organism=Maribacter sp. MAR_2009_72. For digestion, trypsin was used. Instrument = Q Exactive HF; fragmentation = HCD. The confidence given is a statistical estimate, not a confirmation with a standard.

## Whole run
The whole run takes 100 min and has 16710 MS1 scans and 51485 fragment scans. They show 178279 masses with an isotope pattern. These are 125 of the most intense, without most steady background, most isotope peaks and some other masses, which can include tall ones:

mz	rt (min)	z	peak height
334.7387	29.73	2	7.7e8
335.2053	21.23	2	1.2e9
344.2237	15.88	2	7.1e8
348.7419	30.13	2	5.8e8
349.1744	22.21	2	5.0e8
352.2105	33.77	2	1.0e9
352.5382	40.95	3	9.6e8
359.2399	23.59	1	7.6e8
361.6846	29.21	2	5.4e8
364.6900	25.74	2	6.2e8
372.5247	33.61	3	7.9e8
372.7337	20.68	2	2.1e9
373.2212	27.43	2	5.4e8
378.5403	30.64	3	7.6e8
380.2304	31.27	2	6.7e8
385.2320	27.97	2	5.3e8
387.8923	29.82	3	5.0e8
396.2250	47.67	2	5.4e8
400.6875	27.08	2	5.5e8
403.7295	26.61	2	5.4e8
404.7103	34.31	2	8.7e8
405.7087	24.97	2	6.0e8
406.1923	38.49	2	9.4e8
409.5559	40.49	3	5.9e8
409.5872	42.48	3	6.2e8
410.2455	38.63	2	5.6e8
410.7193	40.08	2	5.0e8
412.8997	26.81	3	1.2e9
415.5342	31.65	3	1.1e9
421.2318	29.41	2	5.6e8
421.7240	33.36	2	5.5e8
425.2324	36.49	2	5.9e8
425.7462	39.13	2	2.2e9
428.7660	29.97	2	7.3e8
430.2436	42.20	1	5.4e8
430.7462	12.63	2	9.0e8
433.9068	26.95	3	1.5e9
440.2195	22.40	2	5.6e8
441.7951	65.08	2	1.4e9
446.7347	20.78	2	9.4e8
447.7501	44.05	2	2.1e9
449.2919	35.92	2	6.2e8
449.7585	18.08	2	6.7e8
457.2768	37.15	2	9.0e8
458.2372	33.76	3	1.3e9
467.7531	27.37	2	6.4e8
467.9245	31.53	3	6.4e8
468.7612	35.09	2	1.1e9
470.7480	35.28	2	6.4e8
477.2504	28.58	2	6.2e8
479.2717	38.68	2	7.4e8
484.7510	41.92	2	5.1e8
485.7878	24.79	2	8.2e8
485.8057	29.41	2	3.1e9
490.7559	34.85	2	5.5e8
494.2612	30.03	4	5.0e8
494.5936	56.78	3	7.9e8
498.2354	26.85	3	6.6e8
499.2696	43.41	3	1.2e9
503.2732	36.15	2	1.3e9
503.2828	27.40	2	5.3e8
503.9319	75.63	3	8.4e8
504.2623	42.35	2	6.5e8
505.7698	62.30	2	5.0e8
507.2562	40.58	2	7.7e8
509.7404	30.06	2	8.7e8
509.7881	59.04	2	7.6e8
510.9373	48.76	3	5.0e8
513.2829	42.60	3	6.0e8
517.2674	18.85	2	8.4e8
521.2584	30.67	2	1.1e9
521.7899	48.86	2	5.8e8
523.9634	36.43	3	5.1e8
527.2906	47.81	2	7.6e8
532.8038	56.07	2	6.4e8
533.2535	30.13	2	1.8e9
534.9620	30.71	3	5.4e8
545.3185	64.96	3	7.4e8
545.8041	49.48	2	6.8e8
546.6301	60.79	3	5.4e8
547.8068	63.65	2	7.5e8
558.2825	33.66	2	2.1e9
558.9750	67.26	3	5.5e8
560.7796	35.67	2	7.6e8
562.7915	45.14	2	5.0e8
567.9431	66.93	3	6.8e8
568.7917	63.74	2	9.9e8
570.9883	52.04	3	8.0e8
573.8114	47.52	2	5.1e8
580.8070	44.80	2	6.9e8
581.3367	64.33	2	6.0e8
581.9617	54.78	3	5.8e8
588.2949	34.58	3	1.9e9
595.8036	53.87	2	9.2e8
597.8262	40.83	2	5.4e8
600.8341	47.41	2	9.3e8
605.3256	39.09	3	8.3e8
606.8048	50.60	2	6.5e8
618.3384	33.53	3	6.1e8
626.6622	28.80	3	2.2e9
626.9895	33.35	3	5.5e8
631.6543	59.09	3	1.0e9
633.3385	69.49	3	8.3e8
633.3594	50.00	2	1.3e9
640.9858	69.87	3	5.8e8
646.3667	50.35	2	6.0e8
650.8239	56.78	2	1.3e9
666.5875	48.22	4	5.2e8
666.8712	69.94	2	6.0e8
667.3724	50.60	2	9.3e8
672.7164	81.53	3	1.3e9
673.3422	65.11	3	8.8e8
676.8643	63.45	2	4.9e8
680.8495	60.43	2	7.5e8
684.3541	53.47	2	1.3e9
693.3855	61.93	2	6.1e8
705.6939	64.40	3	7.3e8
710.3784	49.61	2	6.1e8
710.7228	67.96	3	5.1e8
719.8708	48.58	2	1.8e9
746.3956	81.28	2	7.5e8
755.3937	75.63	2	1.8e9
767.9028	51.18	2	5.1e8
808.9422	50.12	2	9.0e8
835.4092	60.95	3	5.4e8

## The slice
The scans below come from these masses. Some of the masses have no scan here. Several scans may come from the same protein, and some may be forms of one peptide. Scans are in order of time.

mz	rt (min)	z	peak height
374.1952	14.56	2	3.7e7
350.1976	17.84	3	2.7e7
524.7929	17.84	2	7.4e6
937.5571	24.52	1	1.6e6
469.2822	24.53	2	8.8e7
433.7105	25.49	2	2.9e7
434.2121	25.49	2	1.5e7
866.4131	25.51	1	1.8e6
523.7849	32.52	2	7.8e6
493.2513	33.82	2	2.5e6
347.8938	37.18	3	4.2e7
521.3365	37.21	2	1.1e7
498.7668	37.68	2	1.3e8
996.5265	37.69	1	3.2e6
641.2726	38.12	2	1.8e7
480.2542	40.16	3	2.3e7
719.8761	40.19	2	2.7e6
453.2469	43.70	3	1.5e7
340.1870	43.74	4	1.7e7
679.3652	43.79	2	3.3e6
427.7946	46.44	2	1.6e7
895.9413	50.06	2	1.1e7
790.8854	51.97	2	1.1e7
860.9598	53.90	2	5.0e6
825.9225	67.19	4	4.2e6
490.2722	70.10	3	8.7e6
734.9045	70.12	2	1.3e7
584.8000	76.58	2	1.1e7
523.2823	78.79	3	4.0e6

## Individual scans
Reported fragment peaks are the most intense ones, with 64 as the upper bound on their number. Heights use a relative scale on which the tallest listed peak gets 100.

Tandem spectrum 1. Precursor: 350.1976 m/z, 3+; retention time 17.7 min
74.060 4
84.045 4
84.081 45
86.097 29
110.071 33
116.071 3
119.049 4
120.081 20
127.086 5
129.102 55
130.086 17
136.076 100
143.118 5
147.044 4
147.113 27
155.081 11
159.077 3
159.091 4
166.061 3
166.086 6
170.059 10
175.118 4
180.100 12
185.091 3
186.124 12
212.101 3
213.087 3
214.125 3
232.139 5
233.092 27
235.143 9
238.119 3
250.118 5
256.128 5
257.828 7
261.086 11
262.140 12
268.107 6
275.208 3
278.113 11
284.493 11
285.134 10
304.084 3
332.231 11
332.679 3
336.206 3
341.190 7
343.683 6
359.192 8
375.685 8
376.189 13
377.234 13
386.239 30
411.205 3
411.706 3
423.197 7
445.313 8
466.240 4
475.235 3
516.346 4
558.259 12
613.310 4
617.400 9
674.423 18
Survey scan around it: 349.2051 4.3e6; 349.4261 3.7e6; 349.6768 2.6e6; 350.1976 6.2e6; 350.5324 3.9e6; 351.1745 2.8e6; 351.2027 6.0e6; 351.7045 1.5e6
Proposed peptide: YNPGTALGKK, almost certain
Protein: Putative membrane-bound dehydrogenase domain-containing protein (SAMN05192540_0112, A0A1H4J3W6, Maribacter dokdonensis)
Labelled peaks: 74.060 = y1++, 84.081 = imm(K-NH3), 86.097 = imm(L/I), 127.086 = internal PG-CO, 129.102 = y1-H2O, 130.086 = y1-NH3, 136.076 = imm(Y), 147.113 = y1, 155.081 = internal PG, 159.077 = internal GT, 186.124 = internal GK, 212.101 = internal NP, 238.119 = internal PGT-H2O, 250.118 = a2, 256.128 = internal PGT, 257.828 = y8+++, 261.086 = b2-NH3, 275.208 = y2, 278.113 = b2, 332.231 = y3, 377.234 = y8-H2O++, 386.239 = y8++, 445.313 = y4, 516.346 = y5, 617.400 = y6, 674.423 = y7

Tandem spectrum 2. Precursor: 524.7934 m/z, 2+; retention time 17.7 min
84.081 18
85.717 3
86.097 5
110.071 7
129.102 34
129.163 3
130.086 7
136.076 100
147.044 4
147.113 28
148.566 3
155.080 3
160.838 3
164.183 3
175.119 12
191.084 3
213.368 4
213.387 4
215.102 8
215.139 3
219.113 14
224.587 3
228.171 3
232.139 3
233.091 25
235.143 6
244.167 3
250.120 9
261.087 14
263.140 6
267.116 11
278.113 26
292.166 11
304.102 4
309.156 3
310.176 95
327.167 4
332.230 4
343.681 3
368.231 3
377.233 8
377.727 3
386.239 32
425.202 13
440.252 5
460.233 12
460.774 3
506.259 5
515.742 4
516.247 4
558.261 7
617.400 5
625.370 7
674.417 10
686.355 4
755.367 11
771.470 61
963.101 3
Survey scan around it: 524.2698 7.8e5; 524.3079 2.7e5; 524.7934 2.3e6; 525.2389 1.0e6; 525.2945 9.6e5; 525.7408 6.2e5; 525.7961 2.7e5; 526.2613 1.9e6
The same neutral mass as scan 1, in a different charge state and at about the same time. The peaks in common include that scan's b2, y1, y3, y6, y7 and y8++.
Proposed peptide: YNPGTALGKK, almost certain
Protein: Putative membrane-bound dehydrogenase domain-containing protein (SAMN05192540_0112, A0A1H4J3W6, Maribacter dokdonensis)
Labelled peaks: 84.081 = imm(K-NH3), 86.097 = imm(L/I), 129.102 = y1-H2O, 130.086 = y1-NH3, 136.076 = imm(Y), 147.113 = y1, 155.080 = internal PG, 250.120 = a2, 261.087 = b2-NH3, 278.113 = b2, 327.167 = internal PGTA, 332.230 = y3, 377.233 = y8-H2O++, 377.727 = y8-NH3++, 386.239 = y8++, 440.252 = internal PGTAL, 617.400 = y6, 674.417 = y7, 771.470 = y8

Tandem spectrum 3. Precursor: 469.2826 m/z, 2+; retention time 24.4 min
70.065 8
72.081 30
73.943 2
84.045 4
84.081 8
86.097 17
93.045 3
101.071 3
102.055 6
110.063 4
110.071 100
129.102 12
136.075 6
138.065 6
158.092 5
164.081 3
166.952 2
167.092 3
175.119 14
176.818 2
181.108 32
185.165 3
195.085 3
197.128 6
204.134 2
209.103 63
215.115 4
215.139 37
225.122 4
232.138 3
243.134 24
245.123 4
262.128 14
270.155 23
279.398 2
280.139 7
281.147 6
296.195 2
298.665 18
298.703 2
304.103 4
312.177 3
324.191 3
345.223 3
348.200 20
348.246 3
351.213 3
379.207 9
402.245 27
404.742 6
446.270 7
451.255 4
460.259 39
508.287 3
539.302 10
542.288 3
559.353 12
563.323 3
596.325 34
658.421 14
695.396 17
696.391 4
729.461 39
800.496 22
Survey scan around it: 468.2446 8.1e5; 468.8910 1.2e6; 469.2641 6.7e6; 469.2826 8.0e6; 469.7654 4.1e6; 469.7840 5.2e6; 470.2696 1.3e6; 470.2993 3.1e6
Proposed peptide: HAAVLALSR, almost certain
Protein: a variant or close relative of Putative membrane-bound dehydrogenase domain-containing protein (SAMN05192540_0112, A0A1H4J3W6, Maribacter dokdonensis)
Labelled peaks: 72.081 = imm(V), 86.097 = imm(L/I), 110.071 = imm(H), 158.092 = y1-NH3, 175.119 = y1, 181.108 = a2, 209.103 = b2, 245.123 = y2-NH3, 262.128 = b3-H2O, 280.139 = b3, 351.213 = a4, 379.207 = b4, 446.270 = y4, 559.353 = y5, 563.323 = b6, 658.421 = y6, 729.461 = y7, 800.496 = y8
Another precursor seems to contribute: ELVGHGLGR (2+, m/z 469.26): 232.138 = y2, 243.134 = b2, 345.223 = y3, 402.245 = y4, 539.302 = y5, 596.325 = y6, 695.396 = y7

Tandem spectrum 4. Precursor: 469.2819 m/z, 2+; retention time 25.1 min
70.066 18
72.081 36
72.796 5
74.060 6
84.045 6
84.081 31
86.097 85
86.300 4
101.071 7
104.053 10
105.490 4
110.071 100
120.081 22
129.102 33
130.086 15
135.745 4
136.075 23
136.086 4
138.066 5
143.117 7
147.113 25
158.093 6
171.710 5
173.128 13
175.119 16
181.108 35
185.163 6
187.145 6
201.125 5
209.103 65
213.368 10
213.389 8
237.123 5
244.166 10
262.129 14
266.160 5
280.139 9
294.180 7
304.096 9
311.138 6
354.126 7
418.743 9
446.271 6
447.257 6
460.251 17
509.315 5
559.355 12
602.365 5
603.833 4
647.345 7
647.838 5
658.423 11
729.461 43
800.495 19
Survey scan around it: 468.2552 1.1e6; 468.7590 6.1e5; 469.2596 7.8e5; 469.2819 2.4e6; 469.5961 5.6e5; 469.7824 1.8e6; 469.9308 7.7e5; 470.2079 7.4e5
Same precursor as scan 3. Recurring here: that scan's b2, b3, y1, y4, y5, y6, y7 and y8.
Proposed peptide: HAAVLALSR, almost certain
Protein: a variant or close relative of Putative membrane-bound dehydrogenase domain-containing protein (SAMN05192540_0112, A0A1H4J3W6, Maribacter dokdonensis)
Labelled peaks: 72.081 = imm(V), 86.097 = imm(L/I), 110.071 = imm(H), 158.093 = y1-NH3, 173.128 = internal LS-CO, 175.119 = y1, 181.108 = a2, 201.125 = internal LS, 209.103 = b2, 262.129 = b3-H2O, 280.139 = b3, 446.271 = y4, 559.355 = y5, 658.423 = y6, 729.461 = y7, 800.495 = y8

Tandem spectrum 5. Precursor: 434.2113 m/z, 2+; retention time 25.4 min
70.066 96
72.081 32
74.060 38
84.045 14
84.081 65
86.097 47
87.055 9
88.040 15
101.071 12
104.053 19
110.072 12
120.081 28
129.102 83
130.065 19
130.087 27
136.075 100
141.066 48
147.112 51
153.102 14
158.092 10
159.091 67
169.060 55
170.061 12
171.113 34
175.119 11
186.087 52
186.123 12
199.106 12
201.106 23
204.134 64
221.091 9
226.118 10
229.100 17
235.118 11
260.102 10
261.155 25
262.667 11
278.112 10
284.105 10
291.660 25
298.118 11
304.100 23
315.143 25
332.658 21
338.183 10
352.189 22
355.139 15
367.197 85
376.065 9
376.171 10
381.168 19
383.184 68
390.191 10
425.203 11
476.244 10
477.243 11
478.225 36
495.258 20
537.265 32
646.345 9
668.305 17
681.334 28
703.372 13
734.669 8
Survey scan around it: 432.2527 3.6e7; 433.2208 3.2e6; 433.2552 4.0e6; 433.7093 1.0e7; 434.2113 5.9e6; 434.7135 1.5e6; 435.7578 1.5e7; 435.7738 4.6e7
Proposed peptide: ANWQYGK as its M+1 isotope, almost certain
Protein: Putative membrane-bound dehydrogenase domain-containing protein (SAMN05192540_0112, A0A1H4J3W6, Maribacter dokdonensis)
Labelled peaks: 84.045 = imm(Q-NH3), 84.081 = imm(K-NH3), 87.055 = imm(N), 101.071 = imm(Q), 129.102 = y1-H2O, 130.087 = y1-NH3, 136.075 = imm(Y), 147.112 = y1, 158.092 = a2, 159.091 = imm(W), 169.060 = b2-NH3, 186.087 = b2, 186.123 = y2-H2O, 204.134 = y2, 332.658 = y5-NH3++, 355.139 = b3-NH3, 367.197 = y3, 477.243 = y4-H2O, 478.225 = y4-NH3, 495.258 = y4, 681.334 = y5

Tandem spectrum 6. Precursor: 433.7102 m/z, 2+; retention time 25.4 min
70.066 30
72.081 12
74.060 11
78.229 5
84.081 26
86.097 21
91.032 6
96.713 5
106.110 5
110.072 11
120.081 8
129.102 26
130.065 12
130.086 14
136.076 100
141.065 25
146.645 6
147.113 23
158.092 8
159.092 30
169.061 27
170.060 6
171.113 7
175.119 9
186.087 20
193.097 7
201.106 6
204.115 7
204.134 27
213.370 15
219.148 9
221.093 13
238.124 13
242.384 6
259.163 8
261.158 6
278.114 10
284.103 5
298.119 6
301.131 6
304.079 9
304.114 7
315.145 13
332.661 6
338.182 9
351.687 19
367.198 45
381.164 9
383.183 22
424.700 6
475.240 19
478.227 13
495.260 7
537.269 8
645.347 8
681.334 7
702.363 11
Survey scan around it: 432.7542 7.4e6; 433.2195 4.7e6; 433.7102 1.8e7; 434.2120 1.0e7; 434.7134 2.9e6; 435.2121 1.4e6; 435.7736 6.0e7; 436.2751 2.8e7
Proposed peptide: ANWQYGK, almost certain
Protein: Putative membrane-bound dehydrogenase domain-containing protein (SAMN05192540_0112, A0A1H4J3W6, Maribacter dokdonensis)
Labelled peaks: 84.081 = imm(K-NH3), 129.102 = y1-H2O, 130.086 = y1-NH3, 136.076 = imm(Y), 147.113 = y1, 158.092 = a2, 159.092 = imm(W), 169.061 = b2-NH3, 186.087 = b2, 193.097 = internal YG-CO, 204.134 = y2, 221.093 = internal YG, 301.131 = internal NW, 315.145 = internal WQ, 332.661 = y5-NH3++, 367.198 = y3, 478.227 = y4-NH3, 495.260 = y4, 681.334 = y5

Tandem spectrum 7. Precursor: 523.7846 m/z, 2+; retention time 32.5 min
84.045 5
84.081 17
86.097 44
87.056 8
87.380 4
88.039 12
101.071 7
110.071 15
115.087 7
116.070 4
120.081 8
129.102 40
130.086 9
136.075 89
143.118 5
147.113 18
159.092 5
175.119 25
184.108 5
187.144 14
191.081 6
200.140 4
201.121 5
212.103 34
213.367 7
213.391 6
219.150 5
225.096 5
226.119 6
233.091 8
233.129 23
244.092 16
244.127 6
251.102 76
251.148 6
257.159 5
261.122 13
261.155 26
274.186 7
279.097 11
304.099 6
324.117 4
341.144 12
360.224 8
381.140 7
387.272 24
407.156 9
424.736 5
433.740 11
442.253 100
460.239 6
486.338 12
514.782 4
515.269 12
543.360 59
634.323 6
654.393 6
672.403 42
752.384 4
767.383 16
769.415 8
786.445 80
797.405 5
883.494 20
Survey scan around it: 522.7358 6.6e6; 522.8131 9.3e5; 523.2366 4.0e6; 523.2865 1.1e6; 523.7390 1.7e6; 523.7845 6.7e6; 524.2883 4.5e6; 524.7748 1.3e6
Proposed peptide: YPNEGVIVR, almost certain
Protein: Putative membrane-bound dehydrogenase domain-containing protein (SAMN05192540_0112, A0A1H4J3W6, Maribacter dokdonensis)
Labelled peaks: 84.045 = imm(E-H2O), 86.097 = imm(L/I), 87.056 = imm(N), 136.075 = imm(Y), 175.119 = y1, 184.108 = internal PN-CO, 212.103 = internal PN, 233.129 = a2, 244.092 = internal NE, 257.159 = y2-NH3, 261.122 = b2, 274.186 = y2, 341.144 = internal PNE, 387.272 = y3, 433.740 = y8-NH3++, 442.253 = y8++, 486.338 = y4, 514.782 = precursor-H2O++, 515.269 = precursor-NH3++, 543.360 = y5, 654.393 = y6-H2O, 672.403 = y6, 769.415 = y7-NH3, 786.445 = y7, 883.494 = y8

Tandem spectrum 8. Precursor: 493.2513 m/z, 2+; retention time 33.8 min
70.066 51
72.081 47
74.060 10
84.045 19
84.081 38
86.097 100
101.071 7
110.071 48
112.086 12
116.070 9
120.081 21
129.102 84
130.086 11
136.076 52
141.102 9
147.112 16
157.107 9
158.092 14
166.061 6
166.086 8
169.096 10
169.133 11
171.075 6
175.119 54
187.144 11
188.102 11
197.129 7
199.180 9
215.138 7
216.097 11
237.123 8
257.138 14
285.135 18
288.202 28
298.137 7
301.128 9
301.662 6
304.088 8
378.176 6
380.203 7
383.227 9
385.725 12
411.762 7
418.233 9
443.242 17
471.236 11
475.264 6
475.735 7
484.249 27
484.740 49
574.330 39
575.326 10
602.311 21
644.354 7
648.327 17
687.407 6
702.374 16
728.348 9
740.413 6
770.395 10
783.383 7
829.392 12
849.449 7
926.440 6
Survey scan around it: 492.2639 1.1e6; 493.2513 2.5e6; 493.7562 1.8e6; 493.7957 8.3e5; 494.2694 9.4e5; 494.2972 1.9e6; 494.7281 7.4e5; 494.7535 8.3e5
Proposed peptide: RTFWGYR, more likely than not
Protein: Putative membrane-bound dehydrogenase domain-containing protein (SAMN05192540_0112, A0A1H4J3W6, Maribacter dokdonensis), if the peptide is right
Labelled peaks: 74.060 = imm(T), 112.086 = imm(R-NH3), 120.081 = imm(F), 136.076 = imm(Y), 157.107 = y1-H2O, 158.092 = y1-NH3, 175.119 = y1, 378.176 = y3-NH3, 484.249 = precursor-H2O++, 484.740 = precursor-NH3++, 648.327 = b5, 728.348 = y5, 829.392 = y6

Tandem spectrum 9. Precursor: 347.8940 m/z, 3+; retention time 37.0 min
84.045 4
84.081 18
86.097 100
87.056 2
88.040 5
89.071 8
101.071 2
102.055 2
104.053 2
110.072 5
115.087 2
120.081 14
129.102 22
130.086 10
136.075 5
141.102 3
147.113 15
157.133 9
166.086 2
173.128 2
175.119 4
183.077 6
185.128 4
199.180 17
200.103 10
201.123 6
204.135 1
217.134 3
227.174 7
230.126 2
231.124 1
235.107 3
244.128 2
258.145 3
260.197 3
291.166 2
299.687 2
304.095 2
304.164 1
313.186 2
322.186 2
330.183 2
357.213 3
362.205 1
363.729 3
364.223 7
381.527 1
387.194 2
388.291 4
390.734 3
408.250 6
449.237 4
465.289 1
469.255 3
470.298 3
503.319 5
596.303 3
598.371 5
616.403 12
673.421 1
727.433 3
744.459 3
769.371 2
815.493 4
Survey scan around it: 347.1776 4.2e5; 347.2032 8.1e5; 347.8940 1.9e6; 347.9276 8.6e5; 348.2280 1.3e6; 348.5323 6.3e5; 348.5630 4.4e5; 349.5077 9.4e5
Proposed peptide: LIAQLDKLK, almost certain
Protein: Putative membrane-bound dehydrogenase domain-containing protein (SAMN05192540_0112, A0A1H4J3W6, Maribacter dokdonensis)
Labelled peaks: 84.045 = imm(Q-NH3), 84.081 = imm(K-NH3), 86.097 = imm(L/I), 88.040 = imm(D), 101.071 = imm(Q), 129.102 = y1-H2O, 130.086 = y1-NH3, 147.113 = y1, 157.133 = internal IA-CO, 185.128 = internal IA, 199.180 = a2, 200.103 = internal AQ, 227.174 = b2, 244.128 = internal DK, 260.197 = y2, 313.186 = internal IAQ, 357.213 = internal LDK, 363.729 = y6-H2O++, 364.223 = y6-NH3++, 388.291 = y3, 408.250 = y7++, 470.298 = internal LDKL, 503.319 = y4, 616.403 = y5, 727.433 = y6-NH3, 744.459 = y6, 815.493 = y7

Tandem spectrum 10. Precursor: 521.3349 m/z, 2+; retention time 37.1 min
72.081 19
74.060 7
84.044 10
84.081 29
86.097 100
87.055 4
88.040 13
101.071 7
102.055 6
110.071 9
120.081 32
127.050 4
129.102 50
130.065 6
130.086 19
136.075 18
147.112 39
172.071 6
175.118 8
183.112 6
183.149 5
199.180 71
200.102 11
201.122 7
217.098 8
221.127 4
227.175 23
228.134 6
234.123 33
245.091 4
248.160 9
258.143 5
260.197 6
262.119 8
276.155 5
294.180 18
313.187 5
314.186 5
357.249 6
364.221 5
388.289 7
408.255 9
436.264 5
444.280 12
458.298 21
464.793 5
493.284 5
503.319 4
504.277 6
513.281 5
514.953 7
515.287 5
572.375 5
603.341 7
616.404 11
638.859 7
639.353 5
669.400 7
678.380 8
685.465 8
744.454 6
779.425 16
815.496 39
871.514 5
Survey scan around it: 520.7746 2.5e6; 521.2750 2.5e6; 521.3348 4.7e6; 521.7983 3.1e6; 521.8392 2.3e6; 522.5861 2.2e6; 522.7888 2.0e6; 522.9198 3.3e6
The same neutral mass as scan 9, in a different charge state and at about the same time. The peaks in common include scan 9's y1, y2, y3, y4, y5, y6, y7 and y7++.
Proposed peptide: LIAQLDKLK, almost certain
Protein: Putative membrane-bound dehydrogenase domain-containing protein (SAMN05192540_0112, A0A1H4J3W6, Maribacter dokdonensis)
Labelled peaks: 84.044 = imm(Q-NH3), 84.081 = imm(K-NH3), 86.097 = imm(L/I), 88.040 = imm(D), 101.071 = imm(Q), 129.102 = y1-H2O, 130.086 = y1-NH3, 147.112 = y1, 199.180 = a2, 200.102 = internal AQ, 227.175 = b2, 260.197 = y2, 313.187 = internal IAQ, 364.221 = y6-NH3++, 388.289 = y3, 408.255 = y7++, 464.793 = y8++, 503.319 = y4, 616.404 = y5, 744.454 = y6, 815.496 = y7

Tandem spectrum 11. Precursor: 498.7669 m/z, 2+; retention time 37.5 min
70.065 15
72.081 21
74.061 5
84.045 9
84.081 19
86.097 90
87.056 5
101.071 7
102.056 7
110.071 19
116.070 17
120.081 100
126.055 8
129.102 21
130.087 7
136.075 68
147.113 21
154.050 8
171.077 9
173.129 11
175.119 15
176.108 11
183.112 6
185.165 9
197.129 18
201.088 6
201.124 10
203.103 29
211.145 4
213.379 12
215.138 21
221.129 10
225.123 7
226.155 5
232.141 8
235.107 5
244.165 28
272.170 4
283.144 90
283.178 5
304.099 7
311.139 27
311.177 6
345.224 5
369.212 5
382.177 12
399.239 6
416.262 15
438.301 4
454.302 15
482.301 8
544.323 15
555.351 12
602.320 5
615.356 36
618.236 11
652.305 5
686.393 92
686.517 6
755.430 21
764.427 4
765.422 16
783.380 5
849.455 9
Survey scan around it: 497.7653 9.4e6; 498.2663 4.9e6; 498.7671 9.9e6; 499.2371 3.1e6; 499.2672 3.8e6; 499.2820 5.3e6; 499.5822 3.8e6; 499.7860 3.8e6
Proposed peptide: FYAAQALGR, almost certain
Protein: Putative membrane-bound dehydrogenase domain-containing protein (SAMN05192540_0112, A0A1H4J3W6, Maribacter dokdonensis)
Labelled peaks: 84.045 = imm(Q-NH3), 86.097 = imm(L/I), 101.071 = imm(Q), 120.081 = imm(F), 136.075 = imm(Y), 175.119 = y1, 232.141 = y2, 235.107 = internal YA, 283.144 = a2, 311.139 = b2, 345.224 = y3, 382.177 = b3, 399.239 = y4-NH3, 416.262 = y4, 544.323 = y5, 615.356 = y6, 652.305 = b6, 686.393 = y7, 849.455 = y8

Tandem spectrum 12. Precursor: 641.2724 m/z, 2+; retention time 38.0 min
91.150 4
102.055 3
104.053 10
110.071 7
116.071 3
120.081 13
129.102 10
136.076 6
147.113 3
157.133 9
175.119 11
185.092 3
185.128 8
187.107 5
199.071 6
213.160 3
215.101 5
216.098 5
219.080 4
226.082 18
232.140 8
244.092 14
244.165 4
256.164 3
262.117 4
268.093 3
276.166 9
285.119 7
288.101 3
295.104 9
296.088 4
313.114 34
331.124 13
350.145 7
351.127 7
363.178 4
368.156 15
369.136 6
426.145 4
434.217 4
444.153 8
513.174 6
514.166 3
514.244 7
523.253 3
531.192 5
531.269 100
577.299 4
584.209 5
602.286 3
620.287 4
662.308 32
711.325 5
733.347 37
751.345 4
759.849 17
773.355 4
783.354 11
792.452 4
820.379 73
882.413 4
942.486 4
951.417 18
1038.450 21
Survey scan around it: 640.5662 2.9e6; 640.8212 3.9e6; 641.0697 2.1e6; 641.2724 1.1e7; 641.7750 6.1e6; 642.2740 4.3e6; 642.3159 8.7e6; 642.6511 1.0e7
Proposed peptide: ENSMSAMPAMGR, almost certain
Protein: Putative membrane-bound dehydrogenase domain-containing protein (SAMN05192540_0112, A0A1H4J3W6, Maribacter dokdonensis)
Labelled peaks: 102.055 = a1, 104.053 = imm(M), 175.119 = y1, 216.098 = a2, 219.080 = internal SM, 226.082 = b2-H2O, 232.140 = y2, 244.092 = b2, 313.114 = b3-H2O, 331.124 = b3, 363.178 = y3, 434.217 = y4, 444.153 = b4-H2O, 514.244 = y5-NH3, 531.269 = y5, 662.308 = y6, 733.347 = y7, 820.379 = y8, 951.417 = y9, 1038.450 = y10

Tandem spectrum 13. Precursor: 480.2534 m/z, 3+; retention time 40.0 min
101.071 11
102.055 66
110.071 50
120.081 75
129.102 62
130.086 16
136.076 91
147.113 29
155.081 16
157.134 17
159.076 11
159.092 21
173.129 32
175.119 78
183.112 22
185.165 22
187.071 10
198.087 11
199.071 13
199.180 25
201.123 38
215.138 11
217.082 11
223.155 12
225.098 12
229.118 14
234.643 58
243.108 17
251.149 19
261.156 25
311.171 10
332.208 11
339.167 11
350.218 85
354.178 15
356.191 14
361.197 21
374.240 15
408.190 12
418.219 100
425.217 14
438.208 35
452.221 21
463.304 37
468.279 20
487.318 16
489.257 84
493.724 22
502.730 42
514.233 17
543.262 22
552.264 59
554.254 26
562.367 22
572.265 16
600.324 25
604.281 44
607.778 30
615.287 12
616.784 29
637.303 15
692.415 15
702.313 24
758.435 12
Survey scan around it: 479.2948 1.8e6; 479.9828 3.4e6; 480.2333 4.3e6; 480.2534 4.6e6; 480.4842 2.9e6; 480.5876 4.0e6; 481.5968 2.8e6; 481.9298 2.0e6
Proposed peptide: LVHIVEGSDAGWR, almost certain
Protein: Putative membrane-bound dehydrogenase domain-containing protein (SAMN05192540_0112, A0A1H4J3W6, Maribacter dokdonensis)
Labelled peaks: 102.055 = imm(E), 110.071 = imm(H), 159.092 = imm(W), 175.119 = y1, 185.165 = a2, 332.208 = b3-H2O, 350.218 = b3, 361.197 = y2, 418.219 = y3, 463.304 = b4, 489.257 = y4, 562.367 = b5, 604.281 = y5

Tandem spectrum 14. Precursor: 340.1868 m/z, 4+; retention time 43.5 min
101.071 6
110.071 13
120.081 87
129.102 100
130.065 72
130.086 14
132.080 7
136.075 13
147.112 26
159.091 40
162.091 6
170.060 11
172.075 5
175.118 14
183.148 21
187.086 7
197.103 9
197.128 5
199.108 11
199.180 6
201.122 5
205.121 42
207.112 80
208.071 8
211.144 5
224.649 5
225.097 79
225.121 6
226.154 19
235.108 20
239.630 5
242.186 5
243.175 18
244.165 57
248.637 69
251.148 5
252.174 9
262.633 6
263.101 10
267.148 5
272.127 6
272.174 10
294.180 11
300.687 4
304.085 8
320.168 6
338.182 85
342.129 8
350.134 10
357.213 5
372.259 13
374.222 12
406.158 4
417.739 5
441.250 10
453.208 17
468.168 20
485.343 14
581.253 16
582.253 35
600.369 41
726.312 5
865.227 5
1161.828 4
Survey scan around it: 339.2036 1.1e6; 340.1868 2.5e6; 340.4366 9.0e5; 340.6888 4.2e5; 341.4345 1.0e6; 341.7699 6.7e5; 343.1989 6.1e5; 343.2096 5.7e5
Proposed peptide: SHIWSFDLKPK, almost certain
Protein: Putative membrane-bound dehydrogenase domain-containing protein (SAMN05192540_0112, A0A1H4J3W6, Maribacter dokdonensis)
Labelled peaks: 110.071 = imm(H), 120.081 = imm(F), 129.102 = y1-H2O, 130.086 = y1-NH3, 147.112 = y1, 159.091 = imm(W), 197.103 = a2, 207.112 = internal SF-CO, 225.097 = b2, 226.154 = y2-H2O, 235.108 = internal SF, 242.186 = internal LK, 243.175 = y4++, 244.165 = y2, 251.148 = internal HI, 262.633 = b4++, 263.101 = internal FD, 300.687 = y5++, 320.168 = b3-H2O, 338.182 = b3, 350.134 = internal SFD, 357.213 = internal DLK, 372.259 = y3, 374.222 = y6++, 417.739 = y7++, 485.343 = y4, 600.369 = y5

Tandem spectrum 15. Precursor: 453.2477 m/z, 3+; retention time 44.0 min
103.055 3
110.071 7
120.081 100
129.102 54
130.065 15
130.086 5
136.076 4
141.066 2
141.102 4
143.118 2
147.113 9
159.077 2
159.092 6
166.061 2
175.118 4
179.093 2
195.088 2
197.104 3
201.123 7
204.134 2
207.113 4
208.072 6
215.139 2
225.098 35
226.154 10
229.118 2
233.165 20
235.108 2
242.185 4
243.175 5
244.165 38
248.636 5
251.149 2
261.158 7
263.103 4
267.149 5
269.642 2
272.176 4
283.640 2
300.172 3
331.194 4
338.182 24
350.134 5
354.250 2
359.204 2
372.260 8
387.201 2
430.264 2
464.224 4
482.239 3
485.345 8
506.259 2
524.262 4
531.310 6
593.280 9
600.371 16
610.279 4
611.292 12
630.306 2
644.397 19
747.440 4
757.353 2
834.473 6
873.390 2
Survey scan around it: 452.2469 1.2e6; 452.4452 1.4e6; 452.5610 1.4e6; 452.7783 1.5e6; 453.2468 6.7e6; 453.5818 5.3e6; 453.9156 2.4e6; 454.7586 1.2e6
Same neutral mass as scan 14, at another charge and at about the same time. Recurring here: that scan's b2, b3, y1, y2, y3, y4, y4++ and y5.
Proposed peptide: SHIWSFDLKPK, almost certain
Protein: Putative membrane-bound dehydrogenase domain-containing protein (SAMN05192540_0112, A0A1H4J3W6, Maribacter dokdonensis)
Labelled peaks: 110.071 = imm(H), 120.081 = imm(F), 129.102 = y1-H2O, 130.086 = y1-NH3, 147.113 = y1, 159.092 = imm(W), 197.104 = a2, 201.123 = internal DL-CO, 207.113 = internal SF-CO, 225.098 = b2, 226.154 = y2-H2O, 229.118 = internal DL, 235.108 = internal SF, 242.185 = internal LK, 243.175 = y4++, 244.165 = y2, 251.149 = internal HI, 263.103 = internal FD, 272.176 = internal IW-CO, 300.172 = internal IW, 338.182 = b3, 350.134 = internal SFD, 354.250 = y3-H2O, 372.260 = y3, 387.201 = internal IWS, 485.345 = y4, 524.262 = b4, 593.280 = b5-H2O, 600.371 = y5, 611.292 = b5, 747.440 = y6, 834.473 = y7, 873.390 = b7

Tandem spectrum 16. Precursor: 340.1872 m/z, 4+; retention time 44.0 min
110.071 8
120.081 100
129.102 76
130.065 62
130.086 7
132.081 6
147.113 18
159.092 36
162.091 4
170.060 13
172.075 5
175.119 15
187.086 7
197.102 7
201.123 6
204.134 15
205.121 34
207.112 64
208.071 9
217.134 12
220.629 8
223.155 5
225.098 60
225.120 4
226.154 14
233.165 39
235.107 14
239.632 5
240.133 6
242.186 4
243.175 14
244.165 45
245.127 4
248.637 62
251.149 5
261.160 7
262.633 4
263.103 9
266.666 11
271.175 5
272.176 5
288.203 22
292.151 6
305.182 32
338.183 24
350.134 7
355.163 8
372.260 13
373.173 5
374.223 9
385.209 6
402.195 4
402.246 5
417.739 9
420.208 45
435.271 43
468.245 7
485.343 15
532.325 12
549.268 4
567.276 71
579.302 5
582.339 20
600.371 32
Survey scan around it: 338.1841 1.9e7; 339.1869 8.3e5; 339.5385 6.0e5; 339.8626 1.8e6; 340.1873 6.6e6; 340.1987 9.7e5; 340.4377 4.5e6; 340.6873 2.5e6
The same neutral mass as scan 15, in a different charge state and at about the same time. Shared peaks include that scan's b2, b3, y1, y2, y3, y4, y4++ and y5.
Proposed peptide: SHIWSFDLKPK, almost certain
Protein: Putative membrane-bound dehydrogenase domain-containing protein (SAMN05192540_0112, A0A1H4J3W6, Maribacter dokdonensis)
Labelled peaks: 110.071 = imm(H), 120.081 = imm(F), 129.102 = y1-H2O, 130.086 = y1-NH3, 147.113 = y1, 159.092 = imm(W), 197.102 = a2, 225.098 = b2, 226.154 = y2-H2O, 243.175 = y4++, 244.165 = y2, 262.633 = b4++, 338.183 = b3, 350.134 = internal SFD, 372.260 = y3, 374.223 = y6++, 417.739 = y7++, 485.343 = y4, 549.268 = b9-NH3++, 600.371 = y5

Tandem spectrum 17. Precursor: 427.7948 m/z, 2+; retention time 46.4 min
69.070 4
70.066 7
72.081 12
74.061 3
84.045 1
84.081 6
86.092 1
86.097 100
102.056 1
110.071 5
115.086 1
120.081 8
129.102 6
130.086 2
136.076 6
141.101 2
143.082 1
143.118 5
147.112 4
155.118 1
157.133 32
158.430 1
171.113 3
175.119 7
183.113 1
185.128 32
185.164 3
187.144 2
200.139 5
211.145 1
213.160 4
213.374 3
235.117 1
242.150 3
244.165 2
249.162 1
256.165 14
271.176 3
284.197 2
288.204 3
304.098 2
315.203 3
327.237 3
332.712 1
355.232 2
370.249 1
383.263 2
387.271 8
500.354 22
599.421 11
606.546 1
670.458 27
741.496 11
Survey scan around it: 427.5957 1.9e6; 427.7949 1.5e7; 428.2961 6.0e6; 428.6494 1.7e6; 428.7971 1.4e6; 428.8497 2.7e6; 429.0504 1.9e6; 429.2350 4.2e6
Proposed peptide: IAAVLVLR, more likely than not; else LAAVLVLR, less likely
The sequence fits with Ile and with Leu.
Protein: Putative membrane-bound dehydrogenase domain-containing protein (SAMN05192540_0112, A0A1H4J3W6, Maribacter dokdonensis)
Labelled peaks, taking the likeliest candidate: 72.081 = imm(V), 86.097 = imm(L/I), 115.086 = internal AA-CO, 143.082 = internal AA, 143.118 = internal AV-CO, 157.133 = a2, 171.113 = internal AV, 175.119 = y1, 185.128 = b2, 185.164 = internal VL-CO, 213.160 = internal VL, 242.150 = internal AAV, 256.165 = b3, 271.176 = y2-NH3, 284.197 = internal AVL, 288.204 = y2, 327.237 = a4, 355.232 = b4, 370.249 = y3-NH3, 383.263 = internal AVLV, 387.271 = y3, 500.354 = y4, 599.421 = y5, 670.458 = y6, 741.496 = y7

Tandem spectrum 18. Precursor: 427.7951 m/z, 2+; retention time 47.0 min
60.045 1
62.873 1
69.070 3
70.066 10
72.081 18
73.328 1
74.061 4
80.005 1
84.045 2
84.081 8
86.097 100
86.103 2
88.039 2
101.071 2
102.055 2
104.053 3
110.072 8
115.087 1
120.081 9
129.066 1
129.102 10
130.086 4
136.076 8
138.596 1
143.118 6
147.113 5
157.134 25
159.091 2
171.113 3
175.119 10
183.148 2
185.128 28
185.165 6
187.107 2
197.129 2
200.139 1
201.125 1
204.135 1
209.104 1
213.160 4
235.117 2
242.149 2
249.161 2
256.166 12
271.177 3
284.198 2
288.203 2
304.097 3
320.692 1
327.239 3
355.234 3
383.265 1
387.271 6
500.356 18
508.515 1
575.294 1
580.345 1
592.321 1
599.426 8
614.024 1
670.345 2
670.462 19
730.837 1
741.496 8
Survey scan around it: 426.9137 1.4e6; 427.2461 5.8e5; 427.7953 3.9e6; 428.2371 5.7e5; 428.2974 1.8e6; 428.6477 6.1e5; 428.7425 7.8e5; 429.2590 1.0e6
Proposed peptide: IAAVLVLR, more likely than not; else LAAVLVLR, less likely
The sequence fits with Ile and with Leu.
Protein: Putative membrane-bound dehydrogenase domain-containing protein (SAMN05192540_0112, A0A1H4J3W6, Maribacter dokdonensis)
Labelled peaks, taking the likeliest candidate: 72.081 = imm(V), 86.097 = imm(L/I), 143.118 = internal AV-CO, 157.134 = a2, 171.113 = internal AV, 175.119 = y1, 185.128 = b2, 185.165 = internal VL-CO, 213.160 = internal VL, 242.149 = internal AAV, 256.166 = b3, 271.177 = y2-NH3, 284.198 = internal AVL, 288.203 = y2, 327.239 = a4, 355.234 = b4, 383.265 = internal AVLV, 387.271 = y3, 500.356 = y4, 599.426 = y5, 670.462 = y6, 741.496 = y7

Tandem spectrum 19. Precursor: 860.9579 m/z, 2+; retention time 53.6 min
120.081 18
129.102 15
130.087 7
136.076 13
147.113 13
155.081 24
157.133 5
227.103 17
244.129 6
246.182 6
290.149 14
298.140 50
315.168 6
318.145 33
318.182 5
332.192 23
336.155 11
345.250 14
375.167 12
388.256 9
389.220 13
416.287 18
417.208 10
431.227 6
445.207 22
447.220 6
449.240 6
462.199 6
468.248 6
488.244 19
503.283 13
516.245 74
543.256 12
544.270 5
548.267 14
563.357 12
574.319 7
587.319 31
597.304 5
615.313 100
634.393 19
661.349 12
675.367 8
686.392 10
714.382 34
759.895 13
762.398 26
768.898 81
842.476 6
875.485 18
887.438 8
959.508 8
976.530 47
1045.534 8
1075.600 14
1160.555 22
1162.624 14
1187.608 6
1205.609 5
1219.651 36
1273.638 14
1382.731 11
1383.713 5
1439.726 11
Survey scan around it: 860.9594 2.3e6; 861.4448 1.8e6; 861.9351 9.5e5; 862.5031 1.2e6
Proposed peptide: LAPGYGSVTLTLTDGQK, almost certain
Protein: a variant or close relative of Putative membrane-bound dehydrogenase domain-containing protein (SAMN05192540_0112, A0A1H4J3W6, Maribacter dokdonensis)
Labelled peaks: 129.102 = y1-H2O, 130.087 = y1-NH3, 136.076 = imm(Y), 147.113 = y1, 157.133 = a2, 244.129 = internal GSV, 315.168 = y3-NH3, 318.145 = internal PGY, 332.192 = y3, 375.167 = internal PGYG, 447.220 = y4, 462.199 = internal PGYGS, 548.267 = y5, 661.349 = y6, 759.895 = y15-H2O++, 762.398 = y7, 768.898 = y15++, 875.485 = y8, 976.530 = y9, 1075.600 = y10, 1162.624 = y11, 1219.651 = y12, 1439.726 = y14

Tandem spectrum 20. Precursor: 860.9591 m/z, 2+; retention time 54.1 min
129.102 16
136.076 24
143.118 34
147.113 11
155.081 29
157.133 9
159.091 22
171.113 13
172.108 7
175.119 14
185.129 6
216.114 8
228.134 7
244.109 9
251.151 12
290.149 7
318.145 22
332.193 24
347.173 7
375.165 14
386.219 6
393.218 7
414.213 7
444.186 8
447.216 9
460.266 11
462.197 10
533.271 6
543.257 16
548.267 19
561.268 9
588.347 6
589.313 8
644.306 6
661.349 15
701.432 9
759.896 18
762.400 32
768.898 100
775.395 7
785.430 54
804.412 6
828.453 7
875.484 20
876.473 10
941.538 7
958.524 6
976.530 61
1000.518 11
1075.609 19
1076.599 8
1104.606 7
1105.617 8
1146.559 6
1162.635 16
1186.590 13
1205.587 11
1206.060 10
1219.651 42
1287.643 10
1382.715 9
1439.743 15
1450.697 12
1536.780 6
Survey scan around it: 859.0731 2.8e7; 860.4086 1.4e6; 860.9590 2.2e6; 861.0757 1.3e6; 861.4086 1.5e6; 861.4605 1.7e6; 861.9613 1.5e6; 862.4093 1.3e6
Same precursor as scan 19. Shared peaks include that scan's y7, y8, y9, y10, y11, y12, y14 and y15++.
Proposed peptide: LAPGYGSVTLTLTDGQK, almost certain
Protein: a variant or close relative of Putative membrane-bound dehydrogenase domain-containing protein (SAMN05192540_0112, A0A1H4J3W6, Maribacter dokdonensis)
Labelled peaks: 129.102 = y1-H2O, 136.076 = imm(Y), 147.113 = y1, 155.081 = internal PG, 157.133 = a2, 185.129 = b2, 318.145 = internal PGY, 332.193 = y3, 375.165 = internal PGYG, 447.216 = y4, 462.197 = internal PGYGS, 548.267 = y5, 561.268 = internal PGYGSV, 661.349 = y6, 759.896 = y15-H2O++, 762.400 = y7, 768.898 = y15++, 804.412 = y16++, 875.484 = y8, 958.524 = y9-H2O, 976.530 = y9, 1075.609 = y10, 1162.635 = y11, 1219.651 = y12, 1382.715 = y13, 1439.743 = y14, 1536.780 = y15

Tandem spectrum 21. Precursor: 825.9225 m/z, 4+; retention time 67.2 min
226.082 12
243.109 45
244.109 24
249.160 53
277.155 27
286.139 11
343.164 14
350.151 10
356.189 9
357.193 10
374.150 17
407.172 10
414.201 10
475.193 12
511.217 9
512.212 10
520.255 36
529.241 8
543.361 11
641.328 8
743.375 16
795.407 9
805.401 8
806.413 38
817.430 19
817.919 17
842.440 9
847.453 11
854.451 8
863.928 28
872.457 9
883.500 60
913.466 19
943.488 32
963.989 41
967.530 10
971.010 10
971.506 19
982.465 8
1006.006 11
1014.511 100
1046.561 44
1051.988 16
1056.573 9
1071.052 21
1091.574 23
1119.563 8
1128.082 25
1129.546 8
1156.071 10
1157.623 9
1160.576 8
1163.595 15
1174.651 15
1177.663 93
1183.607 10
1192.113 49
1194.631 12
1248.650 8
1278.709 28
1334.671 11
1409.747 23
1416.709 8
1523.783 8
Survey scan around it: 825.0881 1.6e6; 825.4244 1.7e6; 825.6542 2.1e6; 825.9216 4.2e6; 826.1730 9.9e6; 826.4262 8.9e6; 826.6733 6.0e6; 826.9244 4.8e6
Proposed peptide: IYWGIGDIGANITTVDGENHKYPNEGVIVR, almost certain
Protein: Putative membrane-bound dehydrogenase domain-containing protein (SAMN05192540_0112, A0A1H4J3W6, Maribacter dokdonensis)
Labelled peaks: 243.109 = internal GAN, 244.109 = internal WG, 249.160 = a2, 277.155 = b2, 286.139 = internal IGD, 343.164 = internal GIGD, 350.151 = internal YW, 357.193 = internal WGI, 407.172 = internal YWG, 520.255 = b4, 543.361 = y5, 806.413 = y14++, 863.928 = y15++, 883.500 = y8, 913.466 = y16++, 963.989 = y17++, 1006.006 = y18-NH3++, 1014.511 = y18++, 1046.561 = y9, 1071.052 = y19++, 1128.082 = y20++, 1157.623 = y10-NH3, 1160.576 = b11, 1163.595 = y21++, 1174.651 = y10, 1192.113 = y22++, 1248.650 = y23++, 1334.671 = y25++

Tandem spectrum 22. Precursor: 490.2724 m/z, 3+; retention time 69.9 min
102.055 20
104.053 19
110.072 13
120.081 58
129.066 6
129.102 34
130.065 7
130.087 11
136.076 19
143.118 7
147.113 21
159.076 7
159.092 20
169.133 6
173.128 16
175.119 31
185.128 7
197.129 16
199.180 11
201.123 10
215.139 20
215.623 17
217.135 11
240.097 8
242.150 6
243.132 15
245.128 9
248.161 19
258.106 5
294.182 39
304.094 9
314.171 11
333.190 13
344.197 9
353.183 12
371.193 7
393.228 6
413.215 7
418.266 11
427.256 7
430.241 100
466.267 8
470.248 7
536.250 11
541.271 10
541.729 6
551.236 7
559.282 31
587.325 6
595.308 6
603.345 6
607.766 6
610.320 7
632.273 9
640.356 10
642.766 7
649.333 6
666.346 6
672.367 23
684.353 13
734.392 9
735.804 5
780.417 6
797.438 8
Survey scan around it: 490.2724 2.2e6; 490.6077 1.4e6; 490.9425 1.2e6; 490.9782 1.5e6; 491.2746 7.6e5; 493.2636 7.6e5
Proposed peptide: EQLLEALIEPSAR, more likely than not; else EQILEALIEPSAR, less likely
The sequence fits with Ile and with Leu.
Protein: a variant or close relative of Putative membrane-bound dehydrogenase domain-containing protein (SAMN05192540_0112, A0A1H4J3W6, Maribacter dokdonensis)
Labelled peaks, taking the likeliest candidate: 102.055 = a1, 175.119 = y1, 215.623 = y4++, 240.097 = b2-H2O, 258.106 = b2, 314.171 = internal LEA, 333.190 = y3, 353.183 = b3-H2O, 371.193 = b3, 393.228 = y7++, 413.215 = y4-NH3, 427.256 = internal LLEA, 430.241 = y4, 466.267 = b4-H2O, 541.271 = y5-H2O, 559.282 = y5, 595.308 = b5-H2O, 666.346 = b6-H2O, 672.367 = y6, 684.353 = b6, 780.417 = b7-NH3, 797.438 = b7

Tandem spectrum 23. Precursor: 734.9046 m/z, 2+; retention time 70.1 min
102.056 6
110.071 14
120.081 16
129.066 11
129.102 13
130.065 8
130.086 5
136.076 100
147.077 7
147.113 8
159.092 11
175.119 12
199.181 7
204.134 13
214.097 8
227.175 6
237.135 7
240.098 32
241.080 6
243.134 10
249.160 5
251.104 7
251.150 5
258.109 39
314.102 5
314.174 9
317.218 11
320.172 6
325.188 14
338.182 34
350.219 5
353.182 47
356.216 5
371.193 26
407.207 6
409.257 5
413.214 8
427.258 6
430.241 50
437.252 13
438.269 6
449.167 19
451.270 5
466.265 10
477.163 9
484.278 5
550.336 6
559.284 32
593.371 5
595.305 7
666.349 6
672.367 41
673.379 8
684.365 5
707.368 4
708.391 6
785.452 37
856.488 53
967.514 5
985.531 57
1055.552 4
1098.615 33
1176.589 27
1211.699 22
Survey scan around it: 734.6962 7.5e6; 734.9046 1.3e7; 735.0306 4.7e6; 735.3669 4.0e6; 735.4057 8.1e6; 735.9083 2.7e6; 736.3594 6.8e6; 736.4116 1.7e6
Proposed peptide: EQLLEALIEPSAR, more likely than not; else EQILEALIEPSAR, less likely
The sequence fits with Ile and with Leu.
Protein: a variant or close relative of Putative membrane-bound dehydrogenase domain-containing protein (SAMN05192540_0112, A0A1H4J3W6, Maribacter dokdonensis)
Labelled peaks, taking the likeliest candidate: 102.056 = a1, 175.119 = y1, 199.181 = internal LL-CO, 227.175 = internal LL, 240.098 = b2-H2O, 241.080 = b2-NH3, 243.134 = internal LE, 258.109 = b2, 314.174 = internal LEA, 353.182 = b3-H2O, 356.216 = internal LLE, 371.193 = b3, 413.214 = y4-NH3, 427.258 = internal LLEA, 430.241 = y4, 466.265 = b4-H2O, 484.278 = b4, 559.284 = y5, 595.305 = b5-H2O, 666.349 = b6-H2O, 672.367 = y6, 785.452 = y7, 856.488 = y8, 967.514 = y9-H2O, 985.531 = y9, 1098.615 = y10, 1211.699 = y11

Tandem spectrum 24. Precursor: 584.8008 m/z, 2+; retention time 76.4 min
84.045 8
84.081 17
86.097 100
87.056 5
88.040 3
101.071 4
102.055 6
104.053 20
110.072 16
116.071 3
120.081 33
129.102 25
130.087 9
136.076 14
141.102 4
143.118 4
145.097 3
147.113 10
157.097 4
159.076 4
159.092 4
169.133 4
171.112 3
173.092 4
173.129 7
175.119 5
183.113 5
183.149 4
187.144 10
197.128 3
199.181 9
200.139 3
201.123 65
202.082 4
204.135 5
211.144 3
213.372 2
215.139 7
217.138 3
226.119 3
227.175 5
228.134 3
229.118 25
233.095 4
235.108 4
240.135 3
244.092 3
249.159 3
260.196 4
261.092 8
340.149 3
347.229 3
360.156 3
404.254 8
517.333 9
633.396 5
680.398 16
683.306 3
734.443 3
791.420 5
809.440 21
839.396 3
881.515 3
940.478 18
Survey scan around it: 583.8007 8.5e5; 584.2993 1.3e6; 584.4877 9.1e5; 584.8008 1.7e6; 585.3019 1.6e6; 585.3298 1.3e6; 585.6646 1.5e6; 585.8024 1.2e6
Proposed peptide: DLMEYLGSLK, almost certain
Protein: a variant or close relative of Putative membrane-bound dehydrogenase domain-containing protein (SAMN05192540_0112, A0A1H4J3W6, Maribacter dokdonensis)
Labelled peaks: 84.045 = imm(E-H2O), 84.081 = imm(K-NH3), 86.097 = imm(L/I), 88.040 = a1, 102.055 = imm(E), 104.053 = imm(M), 129.102 = y1-H2O, 130.087 = y1-NH3, 136.076 = imm(Y), 143.118 = internal LG-CO, 147.113 = y1, 171.112 = internal LG, 201.123 = a2, 229.118 = b2, 233.095 = internal ME-CO, 260.196 = y2, 261.092 = internal ME, 347.229 = y3, 360.156 = b3, 404.254 = y4, 517.333 = y5, 680.398 = y6, 809.440 = y7, 940.478 = y8

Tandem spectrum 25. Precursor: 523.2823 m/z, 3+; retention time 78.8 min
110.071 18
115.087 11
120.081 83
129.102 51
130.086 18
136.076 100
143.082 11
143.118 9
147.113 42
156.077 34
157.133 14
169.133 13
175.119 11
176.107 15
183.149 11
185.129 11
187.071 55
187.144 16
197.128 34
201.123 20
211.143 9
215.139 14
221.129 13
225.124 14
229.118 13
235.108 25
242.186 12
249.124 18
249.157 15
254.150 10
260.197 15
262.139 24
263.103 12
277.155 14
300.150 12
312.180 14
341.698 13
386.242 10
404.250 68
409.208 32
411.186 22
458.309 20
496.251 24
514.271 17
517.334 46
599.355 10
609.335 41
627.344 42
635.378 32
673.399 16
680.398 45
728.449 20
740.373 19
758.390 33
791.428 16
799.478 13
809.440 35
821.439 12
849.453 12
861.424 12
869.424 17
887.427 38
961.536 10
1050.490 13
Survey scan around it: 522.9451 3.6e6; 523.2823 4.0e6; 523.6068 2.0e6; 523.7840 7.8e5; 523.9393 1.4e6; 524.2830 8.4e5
Proposed peptide: ELRDLMEYLGSLK as its M+1 isotope, almost certain
Protein: a variant or close relative of Putative membrane-bound dehydrogenase domain-containing protein (SAMN05192540_0112, A0A1H4J3W6, Maribacter dokdonensis)
Labelled peaks: 129.102 = y1-H2O, 130.086 = y1-NH3, 136.076 = imm(Y), 147.113 = y1, 201.123 = internal SL, 215.139 = a2, 225.124 = b2-H2O, 229.118 = internal DL, 242.186 = y2-H2O, 249.124 = b4-NH3++, 260.197 = y2, 277.155 = internal YL, 386.242 = y4-H2O, 404.250 = y4, 496.251 = b4-H2O, 517.334 = y5, 599.355 = a5, 609.335 = b5-H2O, 627.344 = b5, 680.398 = y6, 740.373 = b6-H2O, 758.390 = b6, 791.428 = y7-H2O, 809.440 = y7, 869.424 = b7-H2O, 887.427 = b7, 1050.490 = b8

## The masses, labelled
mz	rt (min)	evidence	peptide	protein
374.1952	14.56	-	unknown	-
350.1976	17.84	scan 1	YNPGTALGKK	Putative membrane-bound dehydrogenase domain-containing protein (A0A1H4J3W6)
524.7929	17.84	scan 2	YNPGTALGKK	Putative membrane-bound dehydrogenase domain-containing protein (A0A1H4J3W6)
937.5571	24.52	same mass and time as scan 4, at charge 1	HAAVLALSR	a variant or close relative of Putative membrane-bound dehydrogenase domain-containing protein (A0A1H4J3W6)
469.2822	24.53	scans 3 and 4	HAAVLALSR	a variant or close relative of Putative membrane-bound dehydrogenase domain-containing protein (A0A1H4J3W6)
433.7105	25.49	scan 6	ANWQYGK	Putative membrane-bound dehydrogenase domain-containing protein (A0A1H4J3W6)
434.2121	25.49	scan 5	ANWQYGK as its M+1 isotope	Putative membrane-bound dehydrogenase domain-containing protein (A0A1H4J3W6)
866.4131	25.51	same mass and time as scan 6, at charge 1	ANWQYGK	Putative membrane-bound dehydrogenase domain-containing protein (A0A1H4J3W6)
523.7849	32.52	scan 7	YPNEGVIVR	Putative membrane-bound dehydrogenase domain-containing protein (A0A1H4J3W6)
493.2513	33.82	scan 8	RTFWGYR (uncertain)	Putative membrane-bound dehydrogenase domain-containing protein (A0A1H4J3W6), if the peptide is right
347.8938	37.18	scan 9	LIAQLDKLK	Putative membrane-bound dehydrogenase domain-containing protein (A0A1H4J3W6)
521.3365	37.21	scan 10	LIAQLDKLK	Putative membrane-bound dehydrogenase domain-containing protein (A0A1H4J3W6)
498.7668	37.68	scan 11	FYAAQALGR	Putative membrane-bound dehydrogenase domain-containing protein (A0A1H4J3W6)
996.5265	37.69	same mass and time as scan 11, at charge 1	FYAAQALGR	Putative membrane-bound dehydrogenase domain-containing protein (A0A1H4J3W6)
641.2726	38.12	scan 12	ENSMSAMPAMGR	Putative membrane-bound dehydrogenase domain-containing protein (A0A1H4J3W6)
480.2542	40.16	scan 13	LVHIVEGSDAGWR	Putative membrane-bound dehydrogenase domain-containing protein (A0A1H4J3W6)
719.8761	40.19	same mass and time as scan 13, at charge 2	LVHIVEGSDAGWR	Putative membrane-bound dehydrogenase domain-containing protein (A0A1H4J3W6)
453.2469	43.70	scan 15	SHIWSFDLKPK	Putative membrane-bound dehydrogenase domain-containing protein (A0A1H4J3W6)
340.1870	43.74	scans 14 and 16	SHIWSFDLKPK	Putative membrane-bound dehydrogenase domain-containing protein (A0A1H4J3W6)
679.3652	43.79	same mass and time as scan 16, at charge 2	SHIWSFDLKPK	Putative membrane-bound dehydrogenase domain-containing protein (A0A1H4J3W6)
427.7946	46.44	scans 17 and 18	IAAVLVLR (I or L uncertain)	Putative membrane-bound dehydrogenase domain-containing protein (A0A1H4J3W6)
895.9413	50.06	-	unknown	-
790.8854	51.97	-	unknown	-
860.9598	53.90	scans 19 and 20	LAPGYGSVTLTLTDGQK	a variant or close relative of Putative membrane-bound dehydrogenase domain-containing protein (A0A1H4J3W6)
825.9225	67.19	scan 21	IYWGIGDIGANITTVDGENHKYPNEGVIVR	Putative membrane-bound dehydrogenase domain-containing protein (A0A1H4J3W6)
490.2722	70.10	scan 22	EQLLEALIEPSAR (I or L uncertain)	a variant or close relative of Putative membrane-bound dehydrogenase domain-containing protein (A0A1H4J3W6)
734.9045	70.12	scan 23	EQLLEALIEPSAR (I or L uncertain)	a variant or close relative of Putative membrane-bound dehydrogenase domain-containing protein (A0A1H4J3W6)
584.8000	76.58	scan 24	DLMEYLGSLK	a variant or close relative of Putative membrane-bound dehydrogenase domain-containing protein (A0A1H4J3W6)
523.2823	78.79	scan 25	ELRDLMEYLGSLK as its M+1 isotope	a variant or close relative of Putative membrane-bound dehydrogenase domain-containing protein (A0A1H4J3W6)

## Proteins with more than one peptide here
- Scans 1, 2, 3, 4, 5, 6, 7, 9, 10, 11, 12, 13, 14, 15, 16, 17, 18, 19, 20, 21, 22, 23, 24 and 25: 15 peptides of Putative membrane-bound dehydrogenase domain-containing protein (SAMN05192540_0112, A0A1H4J3W6, Maribacter dokdonensis) or of its close relatives. Scan 8 may belong here too.